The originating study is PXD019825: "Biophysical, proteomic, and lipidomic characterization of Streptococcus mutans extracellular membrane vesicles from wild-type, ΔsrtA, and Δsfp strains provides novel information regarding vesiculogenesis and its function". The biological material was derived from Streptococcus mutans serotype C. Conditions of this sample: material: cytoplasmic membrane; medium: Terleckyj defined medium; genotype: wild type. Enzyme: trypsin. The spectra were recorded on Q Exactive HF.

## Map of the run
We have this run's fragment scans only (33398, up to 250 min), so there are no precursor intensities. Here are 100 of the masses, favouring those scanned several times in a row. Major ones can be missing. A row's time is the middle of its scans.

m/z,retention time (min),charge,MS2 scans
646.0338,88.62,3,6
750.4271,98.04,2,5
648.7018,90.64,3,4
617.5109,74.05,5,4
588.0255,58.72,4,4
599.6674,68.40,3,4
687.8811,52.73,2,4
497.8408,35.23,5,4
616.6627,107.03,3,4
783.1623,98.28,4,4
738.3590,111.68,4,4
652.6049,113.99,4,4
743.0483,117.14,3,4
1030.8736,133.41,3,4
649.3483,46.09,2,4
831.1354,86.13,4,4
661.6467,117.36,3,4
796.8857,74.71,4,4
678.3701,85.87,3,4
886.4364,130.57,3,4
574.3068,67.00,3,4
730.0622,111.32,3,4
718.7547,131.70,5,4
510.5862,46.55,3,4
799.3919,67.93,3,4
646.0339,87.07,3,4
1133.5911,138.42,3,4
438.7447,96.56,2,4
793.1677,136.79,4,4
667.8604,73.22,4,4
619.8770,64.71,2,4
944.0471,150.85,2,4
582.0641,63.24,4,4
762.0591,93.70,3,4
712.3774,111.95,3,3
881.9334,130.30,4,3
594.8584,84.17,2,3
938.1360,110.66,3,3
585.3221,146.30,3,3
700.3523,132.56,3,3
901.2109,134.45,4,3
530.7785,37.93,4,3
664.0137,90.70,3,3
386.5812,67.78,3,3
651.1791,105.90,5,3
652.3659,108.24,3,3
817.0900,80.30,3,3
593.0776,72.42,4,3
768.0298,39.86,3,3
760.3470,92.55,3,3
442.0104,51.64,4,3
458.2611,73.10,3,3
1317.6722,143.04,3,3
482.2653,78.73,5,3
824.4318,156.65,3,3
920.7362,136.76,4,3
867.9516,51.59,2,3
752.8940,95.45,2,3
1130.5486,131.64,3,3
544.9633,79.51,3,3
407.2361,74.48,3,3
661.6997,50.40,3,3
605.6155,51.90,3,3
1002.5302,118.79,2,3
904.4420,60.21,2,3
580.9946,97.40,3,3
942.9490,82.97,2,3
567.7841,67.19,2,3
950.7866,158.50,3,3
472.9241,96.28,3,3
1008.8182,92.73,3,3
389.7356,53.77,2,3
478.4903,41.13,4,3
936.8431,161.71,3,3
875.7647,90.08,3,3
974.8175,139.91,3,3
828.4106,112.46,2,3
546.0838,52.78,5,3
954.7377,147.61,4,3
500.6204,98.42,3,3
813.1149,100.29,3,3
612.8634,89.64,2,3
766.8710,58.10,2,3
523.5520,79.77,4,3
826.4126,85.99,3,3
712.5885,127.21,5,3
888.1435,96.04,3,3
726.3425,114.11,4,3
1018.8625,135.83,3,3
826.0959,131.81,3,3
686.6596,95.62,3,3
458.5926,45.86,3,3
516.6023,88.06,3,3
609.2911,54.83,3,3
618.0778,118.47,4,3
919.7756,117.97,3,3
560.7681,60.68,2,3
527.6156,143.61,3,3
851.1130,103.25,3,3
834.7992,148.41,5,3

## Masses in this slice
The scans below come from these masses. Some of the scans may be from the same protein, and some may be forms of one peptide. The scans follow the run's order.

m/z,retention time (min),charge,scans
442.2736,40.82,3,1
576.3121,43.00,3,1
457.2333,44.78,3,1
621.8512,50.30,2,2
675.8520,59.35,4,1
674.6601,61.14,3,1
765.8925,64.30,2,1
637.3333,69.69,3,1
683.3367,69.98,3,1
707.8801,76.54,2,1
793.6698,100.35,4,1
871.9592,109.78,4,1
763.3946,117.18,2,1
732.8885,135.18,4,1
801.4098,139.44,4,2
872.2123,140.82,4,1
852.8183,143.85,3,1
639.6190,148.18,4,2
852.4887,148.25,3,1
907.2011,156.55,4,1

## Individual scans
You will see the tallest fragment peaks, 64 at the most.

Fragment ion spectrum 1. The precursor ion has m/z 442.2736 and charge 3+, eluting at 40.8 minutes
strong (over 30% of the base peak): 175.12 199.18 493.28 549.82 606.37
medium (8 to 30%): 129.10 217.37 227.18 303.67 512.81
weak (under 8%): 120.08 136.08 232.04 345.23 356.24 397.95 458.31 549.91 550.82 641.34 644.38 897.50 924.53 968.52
Assignments: 175.12 (y1 +R), 345.23 (y3 +AV), 458.31 (y4 +I), 644.38 (y6 +GE), 493.28 (y9^2+ +ANR), 549.82 (y10^2+ +I), 606.37 (y11^2+ +L), 227.18 (b2 +IL), 897.50 (y8-NH3), 968.52 (y9-NH3), 199.18 (a2)
Shortlist:
1) ILIANRGEIAVR (99%)
Source protein: Biotin carboxylase (accC, Q8DSN9)

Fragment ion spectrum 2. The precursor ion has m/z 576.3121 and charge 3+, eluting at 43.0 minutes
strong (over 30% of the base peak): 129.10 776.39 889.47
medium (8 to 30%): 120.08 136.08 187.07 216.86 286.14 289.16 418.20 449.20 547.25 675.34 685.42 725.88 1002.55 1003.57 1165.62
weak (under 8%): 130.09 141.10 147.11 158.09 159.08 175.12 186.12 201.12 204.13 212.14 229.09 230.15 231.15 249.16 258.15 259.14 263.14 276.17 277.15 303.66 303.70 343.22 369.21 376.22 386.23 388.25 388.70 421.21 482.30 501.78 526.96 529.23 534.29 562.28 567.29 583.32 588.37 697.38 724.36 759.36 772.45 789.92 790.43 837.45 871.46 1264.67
Assignments: 147.11 (y1 +K), 204.13 (y2 +G), 388.25 (y4 +AI), 588.37 (y6 +SI), 685.42 (y7 +P), 343.22 (y7^2+), 772.45 (y8 +S), 229.09 (b2 +NN), 129.10 (y1-H2O), 130.09 (y1-NH3), 186.12 (y2-H2O), 567.29 (b5-NH3)
Shortlist:
1) NNQKVLEESPSIAIGK (90%)
Source protein: Biotin carboxylase (accC, Q8DSN9)
Probable second peptide in the scan: FKGEVYILTKEEGGR [z=3] - 175.12 (y1), 276.17 (b2), 289.16 (y3), 418.20 (y4), 547.25 (y5), 675.34 (y6), 724.36 (b6), 776.39 (y7), 837.45 (b7), 889.47 (y8), 1002.55 (y9), 1165.62 (y10)

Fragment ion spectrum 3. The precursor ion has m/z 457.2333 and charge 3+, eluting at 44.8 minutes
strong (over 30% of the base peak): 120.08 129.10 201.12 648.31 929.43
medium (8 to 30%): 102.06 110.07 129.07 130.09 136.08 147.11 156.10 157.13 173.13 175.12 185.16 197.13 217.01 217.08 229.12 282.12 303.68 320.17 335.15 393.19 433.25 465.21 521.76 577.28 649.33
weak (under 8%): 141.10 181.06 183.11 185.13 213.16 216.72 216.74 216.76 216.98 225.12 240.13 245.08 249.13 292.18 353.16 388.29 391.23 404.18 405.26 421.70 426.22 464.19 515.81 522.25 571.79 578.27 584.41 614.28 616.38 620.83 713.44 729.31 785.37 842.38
Assignments: 175.12 (y1 +R), 335.15 (y2 +C(cam)), 464.19 (y3 +E), 577.28 (y4 +I), 648.31 (y5 +A), 785.37 (y6 +H), 393.19 (y6^2+), 421.70 (y7^2+ +G), 929.43 (y8 +S), 465.21 (y8^2+), 521.76 (y9^2+ +I), 229.12 (b2 +DI), 201.12 (a2), 157.13 (internal AI-CO), 185.13 (internal AI), 185.16 (internal IV-CO), 213.16 (internal IV), 282.12 (internal SGH), 353.16 (internal SGHA), 102.06 (Imm-E), 110.07 (Imm-H)
Shortlist:
1) DIVISGHAIEC(cam)R (99%)
Source protein: Biotin carboxylase (accC, Q8DSN9)

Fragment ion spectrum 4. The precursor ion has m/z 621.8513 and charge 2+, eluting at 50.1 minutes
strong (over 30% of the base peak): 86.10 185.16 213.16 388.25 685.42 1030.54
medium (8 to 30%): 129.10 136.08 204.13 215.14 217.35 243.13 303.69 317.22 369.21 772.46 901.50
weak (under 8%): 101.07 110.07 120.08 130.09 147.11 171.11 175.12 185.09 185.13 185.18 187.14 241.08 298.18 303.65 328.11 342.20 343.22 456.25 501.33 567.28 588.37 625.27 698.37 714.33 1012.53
Compared with scan 2, this peptide measures about 484.23 Da lighter. Shared peaks include scan 2's y1, y2, y4, y6, y7, y7^2+ and y8.
Assignments: 147.11 (y1 +K), 204.13 (y2 +G), 317.22 (y3 +I), 388.25 (y4 +A), 588.37 (y6 +SI), 685.42 (y7 +P), 343.22 (y7^2+), 772.46 (y8 +S), 901.50 (y9 +E), 1030.54 (y10 +E), 213.16 (b2 +VL), 342.20 (b3 +E), 129.10 (y1-H2O), 130.09 (y1-NH3), 1012.53 (y10-H2O), 185.16 (a2), 171.11 (internal IG), 185.09 (internal SP), 185.13 (internal IA), 215.14 (internal LE-CO), 243.13 (internal LE), 298.18 (internal PSI), 369.21 (internal PSIA), 86.10 (Imm-L/I)
Shortlist:
1) VLEESPSIAIGK (99%)
Source protein: Biotin carboxylase (accC, Q8DSN9)

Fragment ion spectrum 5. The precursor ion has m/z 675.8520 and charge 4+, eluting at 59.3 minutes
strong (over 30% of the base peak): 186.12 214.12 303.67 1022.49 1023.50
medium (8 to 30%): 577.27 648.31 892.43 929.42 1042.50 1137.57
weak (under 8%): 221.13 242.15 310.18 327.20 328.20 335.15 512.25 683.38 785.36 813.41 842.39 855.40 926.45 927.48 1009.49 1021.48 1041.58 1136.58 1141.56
Relative to scan 3, the neutral mass is about 1330.70 Da heavier. The peaks in common include scan 3's y2, y4, y5, y6 and y8.
Assignments: 335.15 (y2 +C(cam)R), 577.27 (y4 +IE), 648.31 (y5 +A), 785.36 (y6 +H), 842.39 (y7 +G), 929.42 (y8 +S), 1042.50 (y9 +I), 1141.56 (y10 +V), 813.41 (y14^2+), 1009.49 (y17^2+ +TYQ), 683.38 (b7)
Shortlist:
1) IAAGQELTYQQKDIVISGHAIEC(cam)R (90%)
Source protein: Biotin carboxylase (accC, Q8DSN9)

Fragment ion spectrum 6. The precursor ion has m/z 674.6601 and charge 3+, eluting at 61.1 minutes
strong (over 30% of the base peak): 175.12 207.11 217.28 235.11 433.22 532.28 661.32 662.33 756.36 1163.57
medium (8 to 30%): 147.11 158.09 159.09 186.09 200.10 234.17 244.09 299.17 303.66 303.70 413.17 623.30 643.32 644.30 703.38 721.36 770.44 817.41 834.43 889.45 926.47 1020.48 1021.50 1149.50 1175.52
Assignments: 175.12 (y1 +R), 433.22 (y4 +NSG), 532.28 (y5 +V), 661.32 (y6 +E), 817.41 (y8 +GV), 1175.52 (y11 +DEN), 235.11 (b2 +SF), 158.09 (y1-NH3), 643.32 (y6-H2O), 644.30 (y6-NH3), 207.11 (a2), 186.09 (internal QG), 244.09 (internal EN), 299.17 (internal LQG), 159.09 (Imm-W)
Shortlist:
1) SFLQGWKDENGVEVNSGR (90%)
Source protein: Anaerobic ribonucleoside-triphosphate reductase (nrdD, Q8DRY2)

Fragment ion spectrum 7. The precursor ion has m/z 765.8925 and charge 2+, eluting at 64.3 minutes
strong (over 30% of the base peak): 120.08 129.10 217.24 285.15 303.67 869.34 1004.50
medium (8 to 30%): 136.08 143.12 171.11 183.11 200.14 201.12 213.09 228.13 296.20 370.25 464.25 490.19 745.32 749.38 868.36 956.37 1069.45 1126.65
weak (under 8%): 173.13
Assignments: 749.38 (y6), 1004.50 (y9 +PGT), 171.11 (b2 +GL), 285.15 (b3 +N), 129.10 (y1-H2O), 143.12 (a2), 490.19 (internal PNYD), 136.08 (Imm-Y)
Shortlist:
1) GLNLEPGTPNYDIK (90%)
Source protein: Anaerobic ribonucleoside-triphosphate reductase (nrdD, Q8DRY2)

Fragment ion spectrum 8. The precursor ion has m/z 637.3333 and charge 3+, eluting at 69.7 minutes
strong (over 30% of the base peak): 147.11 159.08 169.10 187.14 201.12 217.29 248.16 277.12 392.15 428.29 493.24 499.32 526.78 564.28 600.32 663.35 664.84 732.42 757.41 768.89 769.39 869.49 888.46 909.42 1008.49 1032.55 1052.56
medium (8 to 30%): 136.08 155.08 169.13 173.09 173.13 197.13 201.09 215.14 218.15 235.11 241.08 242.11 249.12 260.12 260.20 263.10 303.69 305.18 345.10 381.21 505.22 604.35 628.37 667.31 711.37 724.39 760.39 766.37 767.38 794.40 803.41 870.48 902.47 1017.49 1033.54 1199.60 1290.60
Assignments: 147.11 (y1 +K), 248.16 (y2 +T), 732.42 (y7), 869.49 (y8 +H), 1032.55 (y9 +Y), 711.37 (y12^2+ +FEI), 768.89 (y13^2+ +D), 159.08 (b2 +SA), 260.12 (b3 +T), 902.47 (y16-H2O^2+), 242.11 (b3-H2O), 392.15 (internal DFE), 136.08 (Imm-Y), 769.39 (y13^2+ isotope)
Shortlist:
1) SATLDFEIYHGSQVITK as its M+1 isotope (99%)
Source protein: CBS-HotDog domain-containing transcription factor SpxR (spxR, A0AAX1K305)

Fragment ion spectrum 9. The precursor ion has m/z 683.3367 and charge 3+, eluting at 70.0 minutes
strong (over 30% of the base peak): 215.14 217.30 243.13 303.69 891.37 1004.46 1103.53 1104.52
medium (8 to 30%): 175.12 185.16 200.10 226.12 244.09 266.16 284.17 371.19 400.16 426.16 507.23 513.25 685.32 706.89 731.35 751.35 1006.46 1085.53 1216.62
Assignments: 284.17 (y2 +HK), 731.35 (y6), 1004.46 (y8 +IC(cam)), 1103.53 (y9 +V), 1216.62 (y10 +I), 243.13 (b2 +LE), 371.19 (b3 +Q), 685.32 (b7), 266.16 (y2-H2O), 1085.53 (y9-H2O), 215.14 (a2), 200.10 (internal QA), 244.09 (internal GAD)
Shortlist:
1) LEQAGADFIVIC(cam)TNTMHK (99%)
Source protein: Amino acid recemase (SMU_54, Q8DWJ1)

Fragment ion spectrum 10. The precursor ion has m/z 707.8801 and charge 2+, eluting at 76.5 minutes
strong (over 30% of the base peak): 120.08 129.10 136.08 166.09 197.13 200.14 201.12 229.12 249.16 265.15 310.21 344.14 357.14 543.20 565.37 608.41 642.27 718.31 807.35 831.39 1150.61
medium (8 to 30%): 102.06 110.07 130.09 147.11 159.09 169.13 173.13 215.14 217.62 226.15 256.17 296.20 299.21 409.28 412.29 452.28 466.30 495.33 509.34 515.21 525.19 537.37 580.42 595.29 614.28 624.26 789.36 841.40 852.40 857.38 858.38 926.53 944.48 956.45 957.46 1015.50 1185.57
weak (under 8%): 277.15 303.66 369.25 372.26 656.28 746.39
Assignments: 166.09 (y1 +F), 265.15 (y2 +V), 807.35 (y8), 200.14 (b2 +AK), 299.21 (b3 +V), 495.33 (b5 +PV), 608.41 (b6 +I), 1150.61 (b12), 580.42 (a6), 296.20 (internal VPV), 310.21 (internal PVI), 357.14 (internal PGSD), 409.28 (internal VPVI), 543.20 (internal PGSDGE), 102.06 (Imm-E), 120.08 (Imm-F)
Shortlist:
1) AKVPVIPGSDGEVF (85%)
2) another sequence or form (15%)
Source protein: Biotin carboxylase (accC, Q8DSN9)

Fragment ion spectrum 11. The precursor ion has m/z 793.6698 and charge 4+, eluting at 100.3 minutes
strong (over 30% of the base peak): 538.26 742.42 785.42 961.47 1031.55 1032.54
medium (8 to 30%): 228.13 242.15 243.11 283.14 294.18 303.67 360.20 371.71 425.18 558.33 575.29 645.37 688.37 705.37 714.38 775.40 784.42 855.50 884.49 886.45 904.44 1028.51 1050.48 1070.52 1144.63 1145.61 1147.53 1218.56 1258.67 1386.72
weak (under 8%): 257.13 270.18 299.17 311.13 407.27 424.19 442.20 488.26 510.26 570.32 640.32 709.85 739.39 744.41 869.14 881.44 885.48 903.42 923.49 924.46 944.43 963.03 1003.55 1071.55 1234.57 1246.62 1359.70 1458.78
Assignments: 558.33 (y6), 645.37 (y7 +S), 742.42 (y8 +P), 371.71 (y8^2+), 855.50 (y9 +L), 1359.70 (y13), 1458.78 (y14 +V), 963.03 (y19^2+), 228.13 (b2 +IN), 299.17 (b3 +A), 1028.51 (b9), 1246.62 (b11 +FA), 270.18 (internal VGL), 705.37 (internal PKFNFA)
Shortlist:
1) INAENPKFNFAPSPGKVEDLFLPSGGVGLR as its M+1 isotope (90%)
Source protein: Biotin carboxylase (accC, Q8DSN9)

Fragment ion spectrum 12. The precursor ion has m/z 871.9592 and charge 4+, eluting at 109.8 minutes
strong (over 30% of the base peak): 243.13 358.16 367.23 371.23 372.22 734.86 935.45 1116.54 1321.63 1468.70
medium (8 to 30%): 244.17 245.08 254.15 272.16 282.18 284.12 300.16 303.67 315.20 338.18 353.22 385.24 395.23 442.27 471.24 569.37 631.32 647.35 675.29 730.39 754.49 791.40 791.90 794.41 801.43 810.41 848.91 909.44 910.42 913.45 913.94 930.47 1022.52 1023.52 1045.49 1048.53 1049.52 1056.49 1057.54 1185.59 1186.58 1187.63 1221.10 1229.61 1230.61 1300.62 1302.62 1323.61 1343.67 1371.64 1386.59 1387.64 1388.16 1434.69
Assignments: 315.20 (y3 +PAK), 372.22 (y4 +G), 631.32 (y6 +C(cam)V), 730.39 (y7 +V), 801.43 (y8 +A), 930.47 (y9 +E), 1045.49 (y10 +D), 1116.54 (y11 +A), 1229.61 (y12 +L), 243.13 (b2 +EL), 300.16 (b3 +G), 1057.54 (b30^3+), 913.45 (y9-NH3), 395.23 (b4-H2O), 272.16 (a3), 254.15 (internal VGP), 338.18 (internal SLH), 371.23 (internal GIVT), 1230.61 (y12 isotope)
Shortlist:
1) ELGIVTVAVYSEADKESLHTLLADEAVC(cam)VGPAK (90%)
Source protein: Biotin carboxylase (accC, Q8DSN9)

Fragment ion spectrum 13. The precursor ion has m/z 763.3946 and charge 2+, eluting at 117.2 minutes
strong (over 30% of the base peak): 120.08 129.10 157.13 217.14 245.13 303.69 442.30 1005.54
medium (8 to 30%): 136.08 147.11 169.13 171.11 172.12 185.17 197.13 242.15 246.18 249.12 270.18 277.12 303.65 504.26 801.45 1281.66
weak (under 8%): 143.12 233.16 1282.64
Assignments: 147.11 (y1 +K), 246.18 (y2 +V), 442.30 (y4 +PV), 801.45 (y7 +DML), 1005.54 (y9 +GF), 1281.66 (y11 +FE), 245.13 (b2 +MI), 129.10 (y1-H2O), 217.14 (a2), 169.13 (internal PV-CO), 197.13 (internal PV), 249.12 (internal FE-CO), 277.12 (internal FE), 120.08 (Imm-F)
Shortlist:
1) MIFEGFDMLPVVK (99%)
Source protein: CBS-HotDog domain-containing transcription factor SpxR (spxR, A0AAX1K305)

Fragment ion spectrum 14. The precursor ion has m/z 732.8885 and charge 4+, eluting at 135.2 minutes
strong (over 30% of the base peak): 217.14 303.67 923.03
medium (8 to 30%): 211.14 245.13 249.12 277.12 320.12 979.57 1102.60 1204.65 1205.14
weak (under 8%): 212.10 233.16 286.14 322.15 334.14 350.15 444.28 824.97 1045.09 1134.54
Assignments: 824.97 (y14^2+), 923.03 (y16^2+ +PV), 979.57 (y17^2+ +L), 1045.09 (y18^2+ +M), 1102.60 (y19^2+ +D), 1204.65 (y21^2+ +GF), 245.13 (b2 +MI), 1134.54 (b20-NH3^2+), 217.14 (a2), 211.14 (internal LP), 249.12 (internal FE-CO), 277.12 (internal FE), 320.12 (internal GFD), 334.14 (internal FEG)
Shortlist:
1) MIFEGFDMLPVVKEDYSLLGVITRR (90%)
Source protein: CBS-HotDog domain-containing transcription factor SpxR (spxR, A0AAX1K305)

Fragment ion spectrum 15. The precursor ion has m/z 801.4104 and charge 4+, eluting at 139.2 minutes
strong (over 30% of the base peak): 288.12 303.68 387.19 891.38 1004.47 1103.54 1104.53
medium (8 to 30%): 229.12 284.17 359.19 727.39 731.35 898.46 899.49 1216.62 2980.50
Compared with scan 9, this peptide measures about 1154.62 Da heavier. The peaks in common include that scan's y2, y6, y8, y9 and y10.
Assignments: 284.17 (y2 +HK), 731.35 (y6), 891.38 (y7 +C(cam)), 1004.47 (y8 +I), 1103.54 (y9 +V), 1216.62 (y10 +I), 288.12 (b3 +SAE), 387.19 (b4 +V), 899.49 (b9), 359.19 (a4), 229.12 (internal EV)
Shortlist:
1) SAEVLSQIAQKLEQAGADFIVIC(cam)TNTMHK (90%)
Source protein: Amino acid recemase (SMU_54, Q8DWJ1)

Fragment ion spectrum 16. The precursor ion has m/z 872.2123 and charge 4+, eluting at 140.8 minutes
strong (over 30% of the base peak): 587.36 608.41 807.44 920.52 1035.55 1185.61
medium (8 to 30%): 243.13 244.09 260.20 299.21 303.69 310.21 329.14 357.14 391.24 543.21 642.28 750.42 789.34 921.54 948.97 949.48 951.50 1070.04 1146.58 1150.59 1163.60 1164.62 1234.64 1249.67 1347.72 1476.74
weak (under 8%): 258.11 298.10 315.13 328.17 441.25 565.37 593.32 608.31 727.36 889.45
Assignments: 260.20 (y2 +LK), 391.24 (y3 +M), 587.36 (y5 +PV), 750.42 (y6 +Y), 807.44 (y7 +G), 920.52 (y8 +I), 1035.55 (y9 +D), 1163.60 (y10 +Q), 1234.64 (y11 +A), 1347.72 (y12 +I), 299.21 (b3 +AKV), 608.41 (b6 +PVI), 1150.59 (b12), 1249.67 (b13 +V), 948.97 (b19^2+), 1070.04 (b21^2+ +LE), 1146.58 (y10-NH3), 243.13 (internal LE), 244.09 (internal QD), 258.11 (internal QE), 310.21 (internal PVI), 315.13 (internal AQD), 328.17 (internal PVM), 329.14 (internal AQE), 357.14 (internal PGSD), 441.25 (internal PVML), 543.21 (internal PGSDGE)
Shortlist:
1) AKVPVIPGSDGEVFTAQEALEIAQDIGYPVMLK (90%)
Source protein: Biotin carboxylase (accC, Q8DSN9)

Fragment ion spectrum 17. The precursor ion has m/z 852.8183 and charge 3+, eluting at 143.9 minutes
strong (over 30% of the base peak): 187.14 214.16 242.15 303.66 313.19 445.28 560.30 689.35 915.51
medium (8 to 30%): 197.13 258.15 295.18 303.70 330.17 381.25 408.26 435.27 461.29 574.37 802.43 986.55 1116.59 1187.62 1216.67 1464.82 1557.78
Assignments: 445.28 (y4), 560.30 (y5 +N(deam)), 689.35 (y6 +E), 802.43 (y7 +L), 915.51 (y8 +L), 986.55 (y9 +A), 242.15 (b2 +QI), 313.19 (b3 +A), 258.15 (y2-NH3), 295.18 (b3-H2O), 408.26 (b4-H2O), 214.16 (a2), 435.27 (internal LHIA), 461.29 (internal PILH), 574.37 (internal PILHI)
Shortlist:
1) QIAIPILHIAQATAEALLEN(deam)GIQK (45%)
2) QIAIPILHIAQATAEAILEN(deam)GIQK (45%)
Source protein: Amino acid recemase (SMU_54, Q8DWJ1)

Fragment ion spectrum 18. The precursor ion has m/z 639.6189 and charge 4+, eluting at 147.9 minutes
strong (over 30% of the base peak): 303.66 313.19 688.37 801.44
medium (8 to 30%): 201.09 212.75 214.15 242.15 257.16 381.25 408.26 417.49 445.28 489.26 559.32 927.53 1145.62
Assignments: 445.28 (y4), 559.32 (y5 +N), 688.37 (y6 +E), 801.44 (y7 +L), 242.15 (b2 +QI), 313.19 (b3 +A), 257.16 (y2-H2O), 408.26 (b4-H2O), 214.15 (a2), 201.09 (internal AE)
Shortlist:
1) QIAIPILHIAQATAEALLENGIQK (45%)
2) QIAIPILHIAQATAEAILENGIQK (45%)
Source protein: Amino acid recemase (SMU_54, Q8DWJ1)

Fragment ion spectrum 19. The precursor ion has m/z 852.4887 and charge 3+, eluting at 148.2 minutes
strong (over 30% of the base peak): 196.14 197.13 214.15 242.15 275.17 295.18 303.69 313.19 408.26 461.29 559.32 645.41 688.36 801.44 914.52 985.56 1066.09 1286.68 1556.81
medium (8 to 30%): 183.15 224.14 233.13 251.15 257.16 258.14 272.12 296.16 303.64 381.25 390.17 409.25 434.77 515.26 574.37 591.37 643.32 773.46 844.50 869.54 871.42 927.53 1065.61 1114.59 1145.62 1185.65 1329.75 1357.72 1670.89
Assignments: 275.17 (y2 +QK), 559.32 (y5 +NGI), 688.36 (y6 +E), 801.44 (y7 +L), 914.52 (y8 +L), 985.56 (y9 +A), 1114.59 (y10 +E), 1185.65 (y11 +A), 1286.68 (y12 +T), 1357.72 (y13 +A), 1556.81 (y15 +AQ), 1065.61 (y20^2+), 242.15 (b2 +QI), 313.19 (b3 +A), 257.16 (y2-H2O), 258.14 (y2-NH3), 224.14 (b2-H2O), 295.18 (b3-H2O), 296.16 (b3-NH3), 408.26 (b4-H2O), 409.25 (b4-NH3), 869.54 (b8-NH3), 434.77 (b8-H2O^2+), 591.37 (b11-NH3^2+), 214.15 (a2), 251.15 (internal LH), 461.29 (internal PILH), 574.37 (internal PILHI), 645.41 (internal PILHIA)
Shortlist:
1) QIAIPILHIAQATAEALLENGIQK (50%)
2) QIAIPILHIAQATAEAILENGIQK (50%)
Source protein: Amino acid recemase (SMU_54, Q8DWJ1)

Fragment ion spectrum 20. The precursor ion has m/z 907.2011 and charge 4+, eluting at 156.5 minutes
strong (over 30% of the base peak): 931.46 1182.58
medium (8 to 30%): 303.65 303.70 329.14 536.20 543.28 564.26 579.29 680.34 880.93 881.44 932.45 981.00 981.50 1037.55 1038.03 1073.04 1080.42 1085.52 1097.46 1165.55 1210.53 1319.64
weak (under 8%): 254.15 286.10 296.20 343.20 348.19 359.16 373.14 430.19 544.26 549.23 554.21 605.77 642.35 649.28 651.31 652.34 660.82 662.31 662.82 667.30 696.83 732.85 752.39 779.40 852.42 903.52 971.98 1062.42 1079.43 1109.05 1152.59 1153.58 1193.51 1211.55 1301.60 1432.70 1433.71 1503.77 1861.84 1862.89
Assignments: 348.19 (y3 +NSK), 564.26 (y5 +SE), 881.44 (y8 +GFL), 1085.52 (y10 +GF), 1182.58 (y11 +P), 1319.64 (y12 +H), 1432.70 (y13 +I), 1503.77 (y14 +A), 752.39 (y14^2+), 852.42 (y16^2+ +AE), 880.93 (y17^2+ +G), 931.46 (y18^2+ +T), 981.00 (y19^2+ +V), 1037.55 (y20^2+ +I), 1073.04 (y21^2+ +A), 554.21 (b5), 667.30 (b6 +L), 1097.46 (b10), 1210.53 (b11 +I), 1165.55 (y11-NH3), 651.31 (y12-H2O^2+), 971.98 (y19-H2O^2+), 286.10 (b3-H2O), 373.14 (b4-H2O), 536.20 (b5-H2O), 649.28 (b6-H2O), 1079.43 (b10-H2O), 1080.42 (b10-NH3), 1193.51 (b11-NH3), 329.14 (internal GAEA), 343.20 (internal LSAA), 359.16 (internal TGAE), 981.50 (y19^2+ isotope), 1433.71 (y13 isotope)
Shortlist:
1) STDSYLNMNAILSAAIVTGAEAIHPGFGFLSENSK (99%)
Source protein: Biotin carboxylase (accC, Q8DSN9)

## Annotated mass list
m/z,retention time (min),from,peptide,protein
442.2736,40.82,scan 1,ILIANRGEIAVR,accC
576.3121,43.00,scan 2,NNQKVLEESPSIAIGK,accC
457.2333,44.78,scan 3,DIVISGHAIEC(cam)R,accC
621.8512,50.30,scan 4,VLEESPSIAIGK,accC
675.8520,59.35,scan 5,IAAGQELTYQQKDIVISGHAIEC(cam)R,accC
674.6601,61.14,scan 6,SFLQGWKDENGVEVNSGR,nrdD
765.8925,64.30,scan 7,GLNLEPGTPNYDIK,nrdD
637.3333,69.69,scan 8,SATLDFEIYHGSQVITK as its M+1 isotope,spxR
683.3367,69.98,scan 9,LEQAGADFIVIC(cam)TNTMHK,Amino acid recemase (Q8DWJ1)
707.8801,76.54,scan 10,AKVPVIPGSDGEVF,accC
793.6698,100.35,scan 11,INAENPKFNFAPSPGKVEDLFLPSGGVGLR as its M+1 isotope,accC
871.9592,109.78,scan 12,ELGIVTVAVYSEADKESLHTLLADEAVC(cam)VGPAK,accC
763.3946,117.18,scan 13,MIFEGFDMLPVVK,spxR
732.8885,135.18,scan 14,MIFEGFDMLPVVKEDYSLLGVITRR,spxR
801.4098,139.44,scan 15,SAEVLSQIAQKLEQAGADFIVIC(cam)TNTMHK,Amino acid recemase (Q8DWJ1)
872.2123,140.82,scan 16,AKVPVIPGSDGEVFTAQEALEIAQDIGYPVMLK,accC
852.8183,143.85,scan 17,QIAIPILHIAQATAEALLEN(deam)GIQK (I or L uncertain),Amino acid recemase (Q8DWJ1)
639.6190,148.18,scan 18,QIAIPILHIAQATAEALLENGIQK (I or L uncertain),Amino acid recemase (Q8DWJ1)
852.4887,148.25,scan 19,QIAIPILHIAQATAEALLENGIQK (I or L uncertain),Amino acid recemase (Q8DWJ1)
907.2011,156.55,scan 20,STDSYLNMNAILSAAIVTGAEAIHPGFGFLSENSK,accC

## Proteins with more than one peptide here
- Scans 1, 2, 3, 4, 5, 10, 11, 12, 16 and 20: 10 peptides of Biotin carboxylase (accC, Q8DSN9). These scans cover residues 5-16, 23-90, 126-158, 234-249 and 316-369 of its 456 residues.
- Scans 6 and 7: 2 peptides of Anaerobic ribonucleoside-triphosphate reductase (nrdD, Q8DRY2). These scans cover residues 353-366 and 402-419 of its 734 residues.
- Scans 8, 13 and 14: 3 peptides of CBS-HotDog domain-containing transcription factor SpxR (spxR, A0AAX1K305). These scans cover residues 275-299 and 403-419 of its 427 residues.
- Scans 9, 15, 17, 18 and 19: 3 peptides of Amino acid recemase (SMU_54, Q8DWJ1). These scans cover residues 60-88 and 96-119 of its 230 residues.